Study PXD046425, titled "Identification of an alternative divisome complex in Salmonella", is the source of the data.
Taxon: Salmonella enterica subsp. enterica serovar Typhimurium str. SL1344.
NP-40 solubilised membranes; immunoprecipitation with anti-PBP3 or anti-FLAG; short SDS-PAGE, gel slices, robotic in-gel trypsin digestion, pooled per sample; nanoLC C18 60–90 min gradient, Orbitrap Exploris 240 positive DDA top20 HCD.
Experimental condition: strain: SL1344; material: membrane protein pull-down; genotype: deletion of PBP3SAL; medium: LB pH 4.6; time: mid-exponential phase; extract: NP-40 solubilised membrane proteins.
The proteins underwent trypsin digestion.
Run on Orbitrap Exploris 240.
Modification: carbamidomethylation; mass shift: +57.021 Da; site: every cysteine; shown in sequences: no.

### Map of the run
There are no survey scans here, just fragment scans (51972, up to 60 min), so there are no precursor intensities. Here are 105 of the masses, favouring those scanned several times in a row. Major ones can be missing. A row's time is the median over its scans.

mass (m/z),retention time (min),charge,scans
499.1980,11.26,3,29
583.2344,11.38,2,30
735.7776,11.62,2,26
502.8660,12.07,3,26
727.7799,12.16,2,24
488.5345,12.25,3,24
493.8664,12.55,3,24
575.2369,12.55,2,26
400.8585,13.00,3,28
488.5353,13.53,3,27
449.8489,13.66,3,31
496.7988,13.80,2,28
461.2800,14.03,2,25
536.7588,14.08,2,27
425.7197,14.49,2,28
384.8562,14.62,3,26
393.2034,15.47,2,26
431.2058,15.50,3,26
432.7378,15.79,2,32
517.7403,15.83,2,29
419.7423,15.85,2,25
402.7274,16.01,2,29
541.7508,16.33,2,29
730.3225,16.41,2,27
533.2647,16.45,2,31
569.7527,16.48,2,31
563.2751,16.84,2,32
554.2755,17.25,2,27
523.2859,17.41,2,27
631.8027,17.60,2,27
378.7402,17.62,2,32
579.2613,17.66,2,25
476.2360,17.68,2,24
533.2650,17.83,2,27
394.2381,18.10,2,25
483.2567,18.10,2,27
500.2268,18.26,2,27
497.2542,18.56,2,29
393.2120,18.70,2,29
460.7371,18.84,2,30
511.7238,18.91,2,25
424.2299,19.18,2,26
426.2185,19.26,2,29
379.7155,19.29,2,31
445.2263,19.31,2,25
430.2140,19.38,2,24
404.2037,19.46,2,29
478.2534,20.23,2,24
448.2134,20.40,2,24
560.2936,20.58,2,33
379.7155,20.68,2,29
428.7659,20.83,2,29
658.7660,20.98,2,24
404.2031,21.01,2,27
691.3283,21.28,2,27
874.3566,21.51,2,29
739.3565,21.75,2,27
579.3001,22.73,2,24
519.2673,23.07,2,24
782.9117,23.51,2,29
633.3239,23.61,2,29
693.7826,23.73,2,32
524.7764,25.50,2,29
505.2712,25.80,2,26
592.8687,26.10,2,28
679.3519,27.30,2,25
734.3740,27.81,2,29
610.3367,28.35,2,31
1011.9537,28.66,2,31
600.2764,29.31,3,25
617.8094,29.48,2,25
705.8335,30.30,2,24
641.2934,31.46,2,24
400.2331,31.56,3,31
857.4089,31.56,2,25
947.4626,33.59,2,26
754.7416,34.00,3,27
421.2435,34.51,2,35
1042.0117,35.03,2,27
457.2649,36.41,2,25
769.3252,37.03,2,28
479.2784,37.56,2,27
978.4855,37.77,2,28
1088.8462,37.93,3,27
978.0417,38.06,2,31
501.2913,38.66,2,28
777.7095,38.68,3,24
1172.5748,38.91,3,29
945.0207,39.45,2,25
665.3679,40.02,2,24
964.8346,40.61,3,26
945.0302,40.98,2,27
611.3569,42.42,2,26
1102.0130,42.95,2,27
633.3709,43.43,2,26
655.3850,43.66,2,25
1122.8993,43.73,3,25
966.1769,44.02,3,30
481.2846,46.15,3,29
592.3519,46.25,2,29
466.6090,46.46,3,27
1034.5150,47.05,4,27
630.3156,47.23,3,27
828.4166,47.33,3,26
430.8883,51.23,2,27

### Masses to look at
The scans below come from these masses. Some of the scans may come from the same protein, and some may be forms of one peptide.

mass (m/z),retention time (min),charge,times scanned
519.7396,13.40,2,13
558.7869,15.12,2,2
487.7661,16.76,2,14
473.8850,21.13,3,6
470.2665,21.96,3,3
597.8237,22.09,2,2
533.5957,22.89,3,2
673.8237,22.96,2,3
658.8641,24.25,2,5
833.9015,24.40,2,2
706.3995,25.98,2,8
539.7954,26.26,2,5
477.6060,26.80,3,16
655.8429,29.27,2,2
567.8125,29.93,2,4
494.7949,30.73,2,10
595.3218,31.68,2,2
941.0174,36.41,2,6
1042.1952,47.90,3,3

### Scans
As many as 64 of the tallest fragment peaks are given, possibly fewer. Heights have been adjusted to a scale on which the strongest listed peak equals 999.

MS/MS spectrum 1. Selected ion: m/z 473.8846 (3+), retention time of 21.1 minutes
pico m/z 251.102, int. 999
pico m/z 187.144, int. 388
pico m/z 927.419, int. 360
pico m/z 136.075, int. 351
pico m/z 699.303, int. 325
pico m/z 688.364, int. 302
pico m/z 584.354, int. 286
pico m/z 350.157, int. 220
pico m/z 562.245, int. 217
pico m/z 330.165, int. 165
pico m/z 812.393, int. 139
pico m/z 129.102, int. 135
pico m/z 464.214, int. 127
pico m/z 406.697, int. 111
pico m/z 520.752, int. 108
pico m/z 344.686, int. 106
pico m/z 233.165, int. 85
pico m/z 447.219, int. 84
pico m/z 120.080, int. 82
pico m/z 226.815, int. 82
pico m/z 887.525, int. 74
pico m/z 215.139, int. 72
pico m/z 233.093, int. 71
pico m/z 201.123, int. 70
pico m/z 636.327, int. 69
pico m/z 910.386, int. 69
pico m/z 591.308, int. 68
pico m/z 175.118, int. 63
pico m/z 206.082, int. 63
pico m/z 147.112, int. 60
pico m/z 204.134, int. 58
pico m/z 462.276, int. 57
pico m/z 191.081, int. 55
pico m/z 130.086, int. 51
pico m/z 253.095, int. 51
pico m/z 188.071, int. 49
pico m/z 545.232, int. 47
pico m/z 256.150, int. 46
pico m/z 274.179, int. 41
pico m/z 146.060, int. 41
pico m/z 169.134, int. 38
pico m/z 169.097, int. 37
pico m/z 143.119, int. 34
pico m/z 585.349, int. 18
Likeliest peptide: DYTLDIHDENGK
Certainty: 0.99
Alternatives: none
Protein: Glycerol-3-phosphate dehydrogenase (G1W59_01460, A0A718WT38)
Peaks accounted for: 251.102 is a2; 187.144 is int. TL-CO; 927.419 is y8; 136.075 is immonium Y; 699.303 is y6; 350.157 is y6^2+; 562.245 is y5; 330.165 is int. TLD; 812.393 is y7; 129.102 is y1-H2O; 464.214 is y8^2+; 406.697 is y7^2+; 520.752 is y9^2+; 447.219 is y4; 215.139 is int. TL; 910.386 is y8-NH3; 147.112 is y1; 204.134 is y2; 130.086 is y1-NH3; 253.095 is int. HD

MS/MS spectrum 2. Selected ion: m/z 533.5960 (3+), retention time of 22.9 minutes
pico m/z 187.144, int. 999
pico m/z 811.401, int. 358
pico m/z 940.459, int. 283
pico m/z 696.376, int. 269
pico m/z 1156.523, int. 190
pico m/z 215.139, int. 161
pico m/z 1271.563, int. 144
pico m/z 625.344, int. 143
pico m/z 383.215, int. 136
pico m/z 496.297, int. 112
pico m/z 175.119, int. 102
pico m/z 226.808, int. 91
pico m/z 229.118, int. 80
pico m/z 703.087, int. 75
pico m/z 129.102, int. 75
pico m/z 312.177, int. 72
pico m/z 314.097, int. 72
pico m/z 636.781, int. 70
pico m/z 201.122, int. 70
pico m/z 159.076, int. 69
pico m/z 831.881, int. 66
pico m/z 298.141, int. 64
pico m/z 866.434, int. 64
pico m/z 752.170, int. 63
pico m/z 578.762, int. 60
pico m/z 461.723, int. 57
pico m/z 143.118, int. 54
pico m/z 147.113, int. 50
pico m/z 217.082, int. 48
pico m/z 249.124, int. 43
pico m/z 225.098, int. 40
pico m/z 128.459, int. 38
Likeliest peptide: TILDSEEDAELAHR
Certainty: 0.99
Alternatives: none
Protein: L-cystine transporter (G1W59_13365, A0A718JZ18)
Peaks accounted for: 187.144 is a2; 811.401 is y7; 940.459 is y8; 696.376 is y6; 1156.523 is y10; 215.139 is b2; 1271.563 is y11; 625.344 is y5; 383.215 is y3; 496.297 is y4; 175.119 is y1; 229.118 is int. LD; 312.177 is y2; 201.122 is int. LD-CO; 578.762 is y10^2+; 461.723 is y8-H2O^2+; 217.082 is int. SE

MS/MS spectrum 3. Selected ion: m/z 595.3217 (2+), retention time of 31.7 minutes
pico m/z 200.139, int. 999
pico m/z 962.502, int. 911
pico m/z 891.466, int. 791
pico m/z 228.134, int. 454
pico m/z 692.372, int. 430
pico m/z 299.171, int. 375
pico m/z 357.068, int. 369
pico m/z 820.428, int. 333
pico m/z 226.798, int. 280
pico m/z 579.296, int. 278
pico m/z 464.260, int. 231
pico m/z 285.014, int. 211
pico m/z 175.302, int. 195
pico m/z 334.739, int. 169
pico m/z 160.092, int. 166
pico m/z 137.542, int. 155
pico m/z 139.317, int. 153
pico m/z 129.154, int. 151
Likeliest peptide: NLAAQLDAAFR
Certainty: 0.99
Alternatives: none
Protein: Murein hydrolase activator EnvC (yibP, A0A0H3NHE8)
Peaks accounted for: 200.139 is a2; 962.502 is y9; 891.466 is y8; 228.134 is b2; 692.372 is y6; 299.171 is b3; 820.428 is y7; 464.260 is y4

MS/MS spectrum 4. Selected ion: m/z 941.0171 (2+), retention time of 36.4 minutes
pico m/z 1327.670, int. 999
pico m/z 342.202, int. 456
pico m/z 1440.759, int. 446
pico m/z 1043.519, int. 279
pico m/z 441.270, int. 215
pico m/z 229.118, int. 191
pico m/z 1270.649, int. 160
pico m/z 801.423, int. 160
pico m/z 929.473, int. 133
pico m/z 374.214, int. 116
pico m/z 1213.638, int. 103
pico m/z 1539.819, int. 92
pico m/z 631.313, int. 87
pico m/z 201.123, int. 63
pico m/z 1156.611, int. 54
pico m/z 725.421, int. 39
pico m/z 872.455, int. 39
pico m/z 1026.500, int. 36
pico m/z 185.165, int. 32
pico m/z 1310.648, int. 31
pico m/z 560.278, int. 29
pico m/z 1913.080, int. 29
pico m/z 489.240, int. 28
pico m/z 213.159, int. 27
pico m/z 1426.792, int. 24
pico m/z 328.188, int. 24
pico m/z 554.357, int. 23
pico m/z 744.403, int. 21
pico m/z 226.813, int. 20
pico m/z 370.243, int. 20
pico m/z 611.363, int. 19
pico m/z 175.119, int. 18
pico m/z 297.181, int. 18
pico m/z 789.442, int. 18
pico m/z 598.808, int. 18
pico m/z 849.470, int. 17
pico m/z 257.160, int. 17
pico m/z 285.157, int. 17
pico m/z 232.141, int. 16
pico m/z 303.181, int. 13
Likeliest peptide: DLIVIGGGINGAGIAADAAGR
Certainty: 0.99
Alternatives: none
Protein: Glycerol-3-phosphate dehydrogenase (G1W59_01460, A0A718WT38)
Peaks accounted for: 1327.670 is y16; 342.202 is b3; 1440.759 is y17; 1043.519 is y12; 441.270 is b4; 229.118 is b2; 1270.649 is y15; 801.423 is y9; 929.473 is y11; 374.214 is y4; 1213.638 is y14; 1539.819 is y18; 631.313 is y7; 201.123 is a2; 1156.611 is y13; 725.421 is b8; 872.455 is y10; 1026.500 is y12-NH3; 185.165 is int. IV-CO; 1310.648 is y16-NH3; 560.278 is y6; 489.240 is y5; 213.159 is int. IV; 554.357 is b5; 744.403 is y8; 175.119 is y1; 598.808 is y14-NH3^2+; 285.157 is int. GIN; 232.141 is y2; 303.181 is y3

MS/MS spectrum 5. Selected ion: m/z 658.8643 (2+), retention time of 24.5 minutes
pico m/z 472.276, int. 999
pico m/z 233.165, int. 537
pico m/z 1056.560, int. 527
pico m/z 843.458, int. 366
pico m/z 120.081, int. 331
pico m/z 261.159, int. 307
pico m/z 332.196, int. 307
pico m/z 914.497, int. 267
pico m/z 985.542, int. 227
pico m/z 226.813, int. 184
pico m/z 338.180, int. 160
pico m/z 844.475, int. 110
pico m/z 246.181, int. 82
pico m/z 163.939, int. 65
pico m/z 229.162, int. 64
Likeliest peptide: LFAAAGQSVPEVK
Certainty: 0.99
Alternatives: none
Protein: Chaperone protein HtpG (htpG, P58480)
Peaks accounted for: 472.276 is y4; 233.165 is a2; 1056.560 is y11; 843.458 is y8; 120.081 is immonium F; 261.159 is b2; 332.196 is b3; 914.497 is y9; 985.542 is y10; 246.181 is y2

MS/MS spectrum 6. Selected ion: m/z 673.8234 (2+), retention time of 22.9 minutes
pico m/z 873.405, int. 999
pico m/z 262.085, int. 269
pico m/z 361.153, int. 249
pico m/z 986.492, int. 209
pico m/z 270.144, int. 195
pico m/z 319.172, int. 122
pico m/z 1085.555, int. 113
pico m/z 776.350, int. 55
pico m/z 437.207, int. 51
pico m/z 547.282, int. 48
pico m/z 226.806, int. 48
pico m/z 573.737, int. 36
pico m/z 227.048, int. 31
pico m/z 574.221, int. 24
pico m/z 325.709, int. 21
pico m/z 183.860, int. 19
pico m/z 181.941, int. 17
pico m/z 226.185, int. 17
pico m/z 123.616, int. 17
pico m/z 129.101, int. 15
Likeliest peptide: TCVLPGGDIDGSR
Certainty: 0.99
Alternatives: none
Protein: Glycerol-3-phosphate dehydrogenase (G1W59_01460, A0A718WT38)
Peaks accounted for: 873.405 is y9; 262.085 is b2; 361.153 is b3; 986.492 is y10; 319.172 is y3; 1085.555 is y11; 776.350 is y8; 437.207 is y9^2+; 547.282 is y5

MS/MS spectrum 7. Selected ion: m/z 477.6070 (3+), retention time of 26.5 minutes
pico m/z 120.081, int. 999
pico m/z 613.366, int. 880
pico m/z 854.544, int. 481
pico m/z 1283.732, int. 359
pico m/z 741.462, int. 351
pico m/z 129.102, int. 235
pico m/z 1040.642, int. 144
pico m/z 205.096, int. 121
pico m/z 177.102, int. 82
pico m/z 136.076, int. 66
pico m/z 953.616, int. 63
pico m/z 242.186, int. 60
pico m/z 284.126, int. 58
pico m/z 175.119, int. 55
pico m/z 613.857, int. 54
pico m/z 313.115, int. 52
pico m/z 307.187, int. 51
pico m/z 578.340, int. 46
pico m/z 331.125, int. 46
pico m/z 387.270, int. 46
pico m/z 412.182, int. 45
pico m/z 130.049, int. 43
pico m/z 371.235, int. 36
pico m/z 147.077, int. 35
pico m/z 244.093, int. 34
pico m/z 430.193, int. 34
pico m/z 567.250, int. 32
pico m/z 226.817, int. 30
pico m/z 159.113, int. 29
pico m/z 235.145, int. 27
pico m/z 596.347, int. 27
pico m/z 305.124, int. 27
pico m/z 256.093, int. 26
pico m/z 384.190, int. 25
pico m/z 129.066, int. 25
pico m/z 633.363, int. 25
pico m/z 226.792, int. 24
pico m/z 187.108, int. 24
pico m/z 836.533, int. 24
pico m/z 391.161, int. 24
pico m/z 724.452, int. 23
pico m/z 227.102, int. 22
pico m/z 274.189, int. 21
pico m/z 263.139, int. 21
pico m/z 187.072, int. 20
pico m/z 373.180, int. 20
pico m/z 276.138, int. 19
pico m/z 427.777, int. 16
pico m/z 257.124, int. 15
Likeliest peptide: FGADSVLKPEIVR
Certainty: 0.99
Alternatives: none
Protein: Glycerol-3-phosphate dehydrogenase (G1W59_01460, A0A718WT38)
Peaks accounted for: 120.081 is immonium F; 613.366 is y5; 854.544 is y7; 1283.732 is y12; 741.462 is y6; 1040.642 is y9; 205.096 is b2; 177.102 is a2; 953.616 is y8; 242.186 is int. LK; 175.119 is y1; 613.857 is y11^2+; 307.187 is y5^2+; 578.340 is y10^2+; 331.125 is int. GADS; 387.270 is y3; 371.235 is y6^2+; 244.093 is int. GAD; 159.113 is int. SV-CO; 596.347 is y5-NH3; 129.066 is int. GA; 633.363 is y12-H2O^2+; 187.108 is int. SV; 836.533 is y7-H2O; 391.161 is b4; 227.102 is int. PE; 274.189 is y2; 187.072 is int. AD; 276.138 is b3; 427.777 is y7^2+

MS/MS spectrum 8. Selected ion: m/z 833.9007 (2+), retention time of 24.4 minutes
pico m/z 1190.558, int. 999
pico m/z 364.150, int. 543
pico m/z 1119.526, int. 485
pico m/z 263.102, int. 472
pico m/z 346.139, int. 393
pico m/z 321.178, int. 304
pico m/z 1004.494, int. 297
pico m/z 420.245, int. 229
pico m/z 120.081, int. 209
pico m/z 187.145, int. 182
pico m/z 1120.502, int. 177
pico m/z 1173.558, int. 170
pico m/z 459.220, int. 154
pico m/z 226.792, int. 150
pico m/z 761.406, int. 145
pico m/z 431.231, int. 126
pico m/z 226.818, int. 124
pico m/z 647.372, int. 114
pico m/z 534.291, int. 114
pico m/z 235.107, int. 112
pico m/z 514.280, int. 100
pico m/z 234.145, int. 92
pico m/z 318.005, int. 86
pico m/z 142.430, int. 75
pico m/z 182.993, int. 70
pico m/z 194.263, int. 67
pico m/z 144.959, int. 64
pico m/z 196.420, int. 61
Likeliest peptide: FDTIADNENLNVSSK
Certainty: 0.99
Alternatives: none
Protein: Membrane protein insertase YidC (yidC, Q8ZKY4)
Peaks accounted for: 1190.558 is y11; 364.150 is b3; 1119.526 is y10; 263.102 is b2; 346.139 is b3-H2O; 321.178 is y3; 1004.494 is y9; 420.245 is y4; 120.081 is immonium F; 1173.558 is y11-NH3; 459.220 is b4-H2O; 761.406 is y7; 647.372 is y6; 534.291 is y5; 235.107 is a2; 234.145 is y2

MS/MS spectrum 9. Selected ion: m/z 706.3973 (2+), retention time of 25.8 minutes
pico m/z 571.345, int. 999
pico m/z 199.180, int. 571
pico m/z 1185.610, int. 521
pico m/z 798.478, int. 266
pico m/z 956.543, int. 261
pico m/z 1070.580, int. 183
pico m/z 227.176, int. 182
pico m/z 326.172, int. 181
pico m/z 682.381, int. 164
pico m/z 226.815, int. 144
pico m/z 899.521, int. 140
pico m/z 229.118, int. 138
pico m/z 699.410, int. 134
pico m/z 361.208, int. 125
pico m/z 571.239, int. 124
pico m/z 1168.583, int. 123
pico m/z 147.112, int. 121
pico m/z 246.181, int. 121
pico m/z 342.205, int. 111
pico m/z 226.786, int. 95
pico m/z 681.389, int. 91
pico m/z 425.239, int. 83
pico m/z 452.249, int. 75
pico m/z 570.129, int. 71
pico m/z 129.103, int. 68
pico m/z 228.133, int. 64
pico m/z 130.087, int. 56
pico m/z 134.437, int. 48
Likeliest peptide: ILDNGTVQPLDVK
Certainty: 0.99
Alternatives: none
Protein: Co-chaperonin GroES (groES, P0A1D5)
Peaks accounted for: 571.345 is y5; 199.180 is a2; 1185.610 is y11; 798.478 is y7; 956.543 is y9; 1070.580 is y10; 227.176 is b2; 326.172 is int. PLD; 682.381 is y6-NH3; 899.521 is y8; 229.118 is int. LD; 699.410 is y6; 361.208 is y3; 1168.583 is y11-NH3; 147.112 is y1; 246.181 is y2; 342.205 is b3; 681.389 is y6-H2O; 425.239 is int. PLDV; 129.103 is y1-H2O; 228.133 is int. VQ; 130.087 is y1-NH3

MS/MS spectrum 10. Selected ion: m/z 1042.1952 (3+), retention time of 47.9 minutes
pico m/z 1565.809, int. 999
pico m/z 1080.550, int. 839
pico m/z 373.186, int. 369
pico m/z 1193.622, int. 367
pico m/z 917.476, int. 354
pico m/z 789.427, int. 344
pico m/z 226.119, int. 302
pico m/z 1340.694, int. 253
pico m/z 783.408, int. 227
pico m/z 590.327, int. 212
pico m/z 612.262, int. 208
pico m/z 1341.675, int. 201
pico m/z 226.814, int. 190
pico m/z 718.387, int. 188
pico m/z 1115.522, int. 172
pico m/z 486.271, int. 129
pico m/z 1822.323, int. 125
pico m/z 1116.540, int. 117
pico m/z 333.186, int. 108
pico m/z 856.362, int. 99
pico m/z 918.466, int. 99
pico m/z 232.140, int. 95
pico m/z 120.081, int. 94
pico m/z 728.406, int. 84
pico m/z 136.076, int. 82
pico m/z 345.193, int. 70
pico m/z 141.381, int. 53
Likeliest peptide: ELGSNEPFQLLETTPQFIYQAQSGLTGR
Certainty: 0.90
Alternatives: none
Protein: Membrane protein insertase YidC (yidC, Q8ZKY4)
Peaks accounted for: 1565.809 is y14; 1080.550 is y10; 373.186 is int. PFQ; 1193.622 is y11; 917.476 is y9; 789.427 is y8; 226.119 is int. PQ; 1340.694 is y12; 783.408 is y14^2+; 590.327 is y6; 612.262 is b6-H2O; 718.387 is y7; 1115.522 is b10; 486.271 is y5-NH3; 333.186 is y3; 232.140 is y2; 120.081 is immonium F; 136.076 is immonium Y

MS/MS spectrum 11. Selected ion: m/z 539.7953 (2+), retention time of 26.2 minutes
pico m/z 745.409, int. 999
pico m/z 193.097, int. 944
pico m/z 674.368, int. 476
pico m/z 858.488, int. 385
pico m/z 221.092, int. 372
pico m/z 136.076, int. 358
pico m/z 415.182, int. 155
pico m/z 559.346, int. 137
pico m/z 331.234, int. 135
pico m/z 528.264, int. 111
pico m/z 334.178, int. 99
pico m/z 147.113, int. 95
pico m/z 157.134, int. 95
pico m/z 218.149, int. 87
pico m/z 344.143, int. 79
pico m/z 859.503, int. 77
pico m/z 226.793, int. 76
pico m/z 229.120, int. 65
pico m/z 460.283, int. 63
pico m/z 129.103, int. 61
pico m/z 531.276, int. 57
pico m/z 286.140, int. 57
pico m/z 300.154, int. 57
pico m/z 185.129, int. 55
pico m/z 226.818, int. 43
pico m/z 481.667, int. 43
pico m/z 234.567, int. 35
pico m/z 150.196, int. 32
Likeliest peptide: GYLADVELAK
Certainty: 0.99
Alternatives: none
Protein: ATP synthase subunit alpha (atpA, Q7CPE1)
Peaks accounted for: 745.409 is y7; 193.097 is a2; 674.368 is y6; 858.488 is y8; 221.092 is b2; 136.076 is immonium Y; 415.182 is int. ADVE; 559.346 is y5; 331.234 is y3; 334.178 is b3; 147.113 is y1; 157.134 is int. LA-CO; 218.149 is y2; 344.143 is int. DVE; 229.120 is int. VE; 460.283 is y4; 129.103 is y1-H2O; 531.276 is precursor-NH3^2+; 286.140 is int. ADV; 300.154 is int. LAD; 185.129 is int. LA

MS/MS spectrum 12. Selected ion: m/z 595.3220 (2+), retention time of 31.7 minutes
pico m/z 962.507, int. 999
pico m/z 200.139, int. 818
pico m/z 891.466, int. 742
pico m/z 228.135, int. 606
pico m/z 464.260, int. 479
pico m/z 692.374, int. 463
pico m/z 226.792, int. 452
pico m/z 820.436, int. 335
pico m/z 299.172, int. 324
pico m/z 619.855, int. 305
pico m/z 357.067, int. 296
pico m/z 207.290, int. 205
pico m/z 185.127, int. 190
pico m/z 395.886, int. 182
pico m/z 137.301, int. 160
Same precursor as scan 3 and at about the same time. The peaks in common include scan 3's b2, b3, y4, y6, y7, y8 and y9.
Likeliest peptide: NLAAQLDAAFR
Certainty: 0.99
Alternatives: none
Protein: Murein hydrolase activator EnvC (yibP, A0A0H3NHE8)
Peaks accounted for: 962.507 is y9; 200.139 is a2; 891.466 is y8; 228.135 is b2; 464.260 is y4; 692.374 is y6; 820.436 is y7; 299.172 is b3; 185.127 is int. LA

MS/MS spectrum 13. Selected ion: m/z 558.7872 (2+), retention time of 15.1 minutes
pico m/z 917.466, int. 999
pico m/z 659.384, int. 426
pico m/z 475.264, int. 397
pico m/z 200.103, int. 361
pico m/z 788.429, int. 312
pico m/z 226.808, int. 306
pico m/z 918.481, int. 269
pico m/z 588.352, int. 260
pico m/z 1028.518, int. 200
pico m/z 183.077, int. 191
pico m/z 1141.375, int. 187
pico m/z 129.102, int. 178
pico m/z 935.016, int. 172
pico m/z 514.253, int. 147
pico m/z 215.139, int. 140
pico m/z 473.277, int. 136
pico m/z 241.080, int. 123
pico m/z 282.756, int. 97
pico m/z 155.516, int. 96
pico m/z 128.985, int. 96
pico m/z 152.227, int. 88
Likeliest peptide: AQEEAISAAAR
Certainty: 0.99
Alternatives: none
Protein: Murein hydrolase activator EnvC (yibP, A0A0H3NHE8)
Peaks accounted for: 917.466 is y9; 659.384 is y7; 475.264 is y5; 200.103 is b2; 788.429 is y8; 588.352 is y6; 183.077 is b2-NH3

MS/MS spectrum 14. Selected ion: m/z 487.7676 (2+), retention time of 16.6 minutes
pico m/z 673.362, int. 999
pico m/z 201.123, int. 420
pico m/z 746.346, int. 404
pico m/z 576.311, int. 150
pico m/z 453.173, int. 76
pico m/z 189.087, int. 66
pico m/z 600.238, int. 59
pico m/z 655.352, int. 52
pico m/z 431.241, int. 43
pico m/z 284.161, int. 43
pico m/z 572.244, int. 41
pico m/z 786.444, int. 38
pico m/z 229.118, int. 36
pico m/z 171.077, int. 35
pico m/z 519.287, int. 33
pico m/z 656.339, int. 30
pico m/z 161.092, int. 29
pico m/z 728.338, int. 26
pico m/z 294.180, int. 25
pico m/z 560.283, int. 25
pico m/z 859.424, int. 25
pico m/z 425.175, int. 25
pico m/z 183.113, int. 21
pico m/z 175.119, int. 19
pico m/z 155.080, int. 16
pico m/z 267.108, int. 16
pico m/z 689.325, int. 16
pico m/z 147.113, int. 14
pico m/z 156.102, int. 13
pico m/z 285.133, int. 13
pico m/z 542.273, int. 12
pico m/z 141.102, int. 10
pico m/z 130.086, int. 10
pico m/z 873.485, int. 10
Likeliest peptide: TSLPGSTGVR
Certainty: 0.99
Alternatives: none
Protein: Glycerol-3-phosphate dehydrogenase (G1W59_01460, A0A718WT38)
Peaks accounted for: 673.362 is y7; 201.123 is int. SL; 576.311 is y6; 189.087 is b2; 655.352 is y7-H2O; 284.161 is b3-H2O; 786.444 is y8; 171.077 is b2-H2O; 519.287 is y5; 656.339 is y7-NH3; 161.092 is a2; 183.113 is int. SL-H2O; 175.119 is y1; 155.080 is int. PG; 873.485 is y9

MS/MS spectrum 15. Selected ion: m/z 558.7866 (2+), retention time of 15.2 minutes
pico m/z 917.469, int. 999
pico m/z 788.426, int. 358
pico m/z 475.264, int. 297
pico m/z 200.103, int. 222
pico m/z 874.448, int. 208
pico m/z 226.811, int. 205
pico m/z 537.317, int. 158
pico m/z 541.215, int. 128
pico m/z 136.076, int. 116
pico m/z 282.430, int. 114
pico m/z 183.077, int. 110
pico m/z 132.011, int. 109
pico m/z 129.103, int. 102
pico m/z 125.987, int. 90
Same precursor as scan 13 and at about the same time. Shared peaks include that scan's b2, y5, y8 and y9.
Likeliest peptide: AQEEAISAAAR
Certainty: 0.90
Alternatives: none
Protein: Murein hydrolase activator EnvC (yibP, A0A0H3NHE8)
Peaks accounted for: 917.469 is y9; 788.426 is y8; 475.264 is y5; 200.103 is b2; 183.077 is b2-NH3

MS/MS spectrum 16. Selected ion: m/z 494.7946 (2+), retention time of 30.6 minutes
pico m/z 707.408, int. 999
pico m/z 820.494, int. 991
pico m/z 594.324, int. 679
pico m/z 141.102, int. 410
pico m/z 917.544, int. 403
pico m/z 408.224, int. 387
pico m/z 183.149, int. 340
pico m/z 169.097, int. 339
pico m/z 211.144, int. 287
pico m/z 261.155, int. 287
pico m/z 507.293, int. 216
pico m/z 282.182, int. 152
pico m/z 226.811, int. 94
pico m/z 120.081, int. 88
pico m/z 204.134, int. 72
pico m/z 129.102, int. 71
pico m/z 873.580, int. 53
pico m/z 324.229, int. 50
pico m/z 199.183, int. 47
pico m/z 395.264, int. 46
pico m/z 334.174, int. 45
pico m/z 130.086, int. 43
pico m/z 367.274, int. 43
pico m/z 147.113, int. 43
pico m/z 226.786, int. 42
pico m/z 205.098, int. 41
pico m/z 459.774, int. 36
Likeliest peptide: APLLSVFGGK
Certainty: 0.99
Alternatives: none
Protein: Glycerol-3-phosphate dehydrogenase (G1W59_01460, A0A718WT38)
Peaks accounted for: 707.408 is y7; 820.494 is y8; 594.324 is y6; 141.102 is a2; 917.544 is y9; 408.224 is y4; 183.149 is int. PL-CO; 169.097 is b2; 211.144 is int. PL; 261.155 is y3; 507.293 is y5; 282.182 is b3; 120.081 is immonium F; 204.134 is y2; 129.102 is y1-H2O; 324.229 is int. PLL; 395.264 is b4; 334.174 is int. SVF; 130.086 is y1-NH3; 147.113 is y1; 205.098 is int. FG

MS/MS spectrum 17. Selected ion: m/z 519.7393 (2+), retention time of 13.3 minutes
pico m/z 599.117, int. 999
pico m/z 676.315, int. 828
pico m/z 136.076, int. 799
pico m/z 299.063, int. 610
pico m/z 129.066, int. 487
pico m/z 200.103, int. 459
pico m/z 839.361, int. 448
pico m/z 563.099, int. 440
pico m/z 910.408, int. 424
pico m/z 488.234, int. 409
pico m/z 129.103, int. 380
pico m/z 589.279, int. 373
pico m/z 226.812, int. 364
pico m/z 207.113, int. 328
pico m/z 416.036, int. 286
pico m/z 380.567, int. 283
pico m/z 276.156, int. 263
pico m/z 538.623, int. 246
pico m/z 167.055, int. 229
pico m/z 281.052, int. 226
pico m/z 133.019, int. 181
Likeliest peptide: GAAYSTPDEK
Certainty: 0.99
Alternatives: none
Protein: Membrane protein insertase YidC (yidC, Q8ZKY4)
Peaks accounted for: 676.315 is y6; 136.076 is immonium Y; 129.066 is b2; 200.103 is b3; 910.408 is y8; 488.234 is y4; 129.103 is y1-H2O; 589.279 is y5; 276.156 is y2

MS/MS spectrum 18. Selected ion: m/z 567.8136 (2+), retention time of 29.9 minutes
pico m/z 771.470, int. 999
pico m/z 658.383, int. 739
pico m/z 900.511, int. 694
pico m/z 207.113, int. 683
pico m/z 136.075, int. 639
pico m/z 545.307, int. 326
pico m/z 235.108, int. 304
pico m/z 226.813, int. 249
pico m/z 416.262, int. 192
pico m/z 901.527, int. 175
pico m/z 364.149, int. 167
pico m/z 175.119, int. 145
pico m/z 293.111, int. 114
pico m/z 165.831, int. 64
Likeliest peptide: AYELLEQLR
Certainty: 0.99
Alternatives: none
Protein: Cytochrome bd-I ubiquinol oxidase subunit CydA (cydA, A0A718JTL1)
Peaks accounted for: 771.470 is y6; 658.383 is y5; 900.511 is y7; 207.113 is a2; 136.075 is immonium Y; 545.307 is y4; 235.108 is b2; 416.262 is y3; 364.149 is b3; 175.119 is y1; 293.111 is int. YE

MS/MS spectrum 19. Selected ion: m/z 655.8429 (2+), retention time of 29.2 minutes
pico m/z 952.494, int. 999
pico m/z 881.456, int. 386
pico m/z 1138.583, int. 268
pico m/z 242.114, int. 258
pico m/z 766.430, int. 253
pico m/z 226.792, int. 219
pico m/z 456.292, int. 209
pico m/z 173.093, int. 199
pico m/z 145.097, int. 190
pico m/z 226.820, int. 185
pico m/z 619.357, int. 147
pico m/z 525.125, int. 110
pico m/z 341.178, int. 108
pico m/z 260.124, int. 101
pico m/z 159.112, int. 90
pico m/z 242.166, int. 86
Likeliest peptide: TASVADFYAPIR
Certainty: 0.99
Alternatives: none
Protein: Formate dehydrogenase-N subunit alpha (fdnG, A0A719IEU9)
Peaks accounted for: 952.494 is y8; 881.456 is y7; 1138.583 is y10; 242.114 is b3-H2O; 766.430 is y6; 456.292 is y4; 173.093 is b2; 145.097 is a2; 619.357 is y5; 341.178 is b4-H2O; 260.124 is b3

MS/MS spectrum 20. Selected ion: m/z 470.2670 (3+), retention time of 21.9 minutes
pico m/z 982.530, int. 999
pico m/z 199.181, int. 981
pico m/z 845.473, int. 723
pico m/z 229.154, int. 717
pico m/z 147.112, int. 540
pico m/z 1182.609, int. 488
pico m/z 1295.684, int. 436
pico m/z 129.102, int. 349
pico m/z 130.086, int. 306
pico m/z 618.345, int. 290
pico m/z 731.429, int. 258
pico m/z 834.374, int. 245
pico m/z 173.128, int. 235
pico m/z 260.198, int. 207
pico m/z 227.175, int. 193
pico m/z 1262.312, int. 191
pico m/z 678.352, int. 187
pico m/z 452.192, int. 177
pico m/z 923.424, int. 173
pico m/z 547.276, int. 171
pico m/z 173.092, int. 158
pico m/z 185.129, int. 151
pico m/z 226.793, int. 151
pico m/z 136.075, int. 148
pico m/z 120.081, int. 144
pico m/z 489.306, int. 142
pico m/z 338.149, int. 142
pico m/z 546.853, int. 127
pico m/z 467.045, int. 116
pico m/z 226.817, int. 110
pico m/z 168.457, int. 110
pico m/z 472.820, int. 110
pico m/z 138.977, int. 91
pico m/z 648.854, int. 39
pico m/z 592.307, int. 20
Likeliest peptide: LLAEHNLEASAIK
Certainty: 0.99
Alternatives: none
Protein: Dihydrolipoyllysine-residue succinyltransferase component of 2-oxoglutarate dehydrogenase complex (sucB, A0A0H3NAU2)
Peaks accounted for: 982.530 is y9; 199.181 is a2; 845.473 is y8; 147.112 is y1; 1182.609 is y11; 1295.684 is y12; 129.102 is y1-H2O; 130.086 is y1-NH3; 618.345 is y6; 731.429 is y7; 260.198 is y2; 227.175 is b2; 678.352 is b6; 185.129 is int. LA; 489.306 is y5

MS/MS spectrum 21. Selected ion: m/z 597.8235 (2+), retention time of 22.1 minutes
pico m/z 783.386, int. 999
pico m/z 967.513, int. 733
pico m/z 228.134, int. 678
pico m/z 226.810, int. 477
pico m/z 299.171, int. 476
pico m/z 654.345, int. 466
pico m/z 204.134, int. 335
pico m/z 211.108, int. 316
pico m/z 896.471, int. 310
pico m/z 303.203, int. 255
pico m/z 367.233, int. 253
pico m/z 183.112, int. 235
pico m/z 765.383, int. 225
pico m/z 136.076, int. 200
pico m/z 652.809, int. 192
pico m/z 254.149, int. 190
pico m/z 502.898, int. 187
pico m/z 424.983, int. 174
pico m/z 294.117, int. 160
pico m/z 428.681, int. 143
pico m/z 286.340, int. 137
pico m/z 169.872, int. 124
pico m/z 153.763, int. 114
Likeliest peptide: LNAIETSYVGK
Certainty: 0.99
Alternatives: none
Protein: L-cystine transporter (G1W59_13365, A0A718JZ18)
Peaks accounted for: 783.386 is y7; 967.513 is y9; 228.134 is b2; 299.171 is b3; 654.345 is y6; 204.134 is y2; 211.108 is b2-NH3; 896.471 is y8; 303.203 is y3; 765.383 is y7-H2O; 136.076 is immonium Y

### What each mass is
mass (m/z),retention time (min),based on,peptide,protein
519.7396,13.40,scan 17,GAAYSTPDEK,yidC
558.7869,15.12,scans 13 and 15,AQEEAISAAAR,yibP
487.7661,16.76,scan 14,TSLPGSTGVR,Glycerol-3-phosphate dehydrogenase (A0A718WT38)
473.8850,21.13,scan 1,DYTLDIHDENGK,Glycerol-3-phosphate dehydrogenase (A0A718WT38)
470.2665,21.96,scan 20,LLAEHNLEASAIK,sucB
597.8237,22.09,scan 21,LNAIETSYVGK,L-cystine transporter (A0A718JZ18)
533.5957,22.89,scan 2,TILDSEEDAELAHR,L-cystine transporter (A0A718JZ18)
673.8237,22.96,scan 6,TCVLPGGDIDGSR,Glycerol-3-phosphate dehydrogenase (A0A718WT38)
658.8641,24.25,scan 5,LFAAAGQSVPEVK,htpG
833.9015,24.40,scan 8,FDTIADNENLNVSSK,yidC
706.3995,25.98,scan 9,ILDNGTVQPLDVK,groES
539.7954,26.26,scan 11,GYLADVELAK,atpA
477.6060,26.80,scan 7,FGADSVLKPEIVR,Glycerol-3-phosphate dehydrogenase (A0A718WT38)
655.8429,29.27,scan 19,TASVADFYAPIR,fdnG
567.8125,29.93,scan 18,AYELLEQLR,cydA
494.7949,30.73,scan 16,APLLSVFGGK,Glycerol-3-phosphate dehydrogenase (A0A718WT38)
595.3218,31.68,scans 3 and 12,NLAAQLDAAFR,yibP
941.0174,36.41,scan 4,DLIVIGGGINGAGIAADAAGR,Glycerol-3-phosphate dehydrogenase (A0A718WT38)
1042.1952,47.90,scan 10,ELGSNEPFQLLETTPQFIYQAQSGLTGR,yidC

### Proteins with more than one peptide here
- Scans 1, 4, 6, 7, 14 and 16: 6 peptides of Glycerol-3-phosphate dehydrogenase (G1W59_01460, A0A718WT38). These scans cover residues 5-25, 115-137, 333-354 and 383-395 of its 502 residues.
- Scans 2 and 21: 2 peptides of L-cystine transporter (G1W59_13365, A0A718JZ18). These scans cover residues 147-157 and 450-463 of its 463 residues.
- Scans 3, 12, 13 and 15: 2 peptides of Murein hydrolase activator EnvC (yibP, A0A0H3NHE8). These scans cover residues 78-88 and 124-134 of its 427 residues.
- Scans 8, 10 and 17: 3 peptides of Membrane protein insertase YidC (yidC, Q8ZKY4). These scans cover residues 90-117, 220-229 and 235-249 of its 548 residues.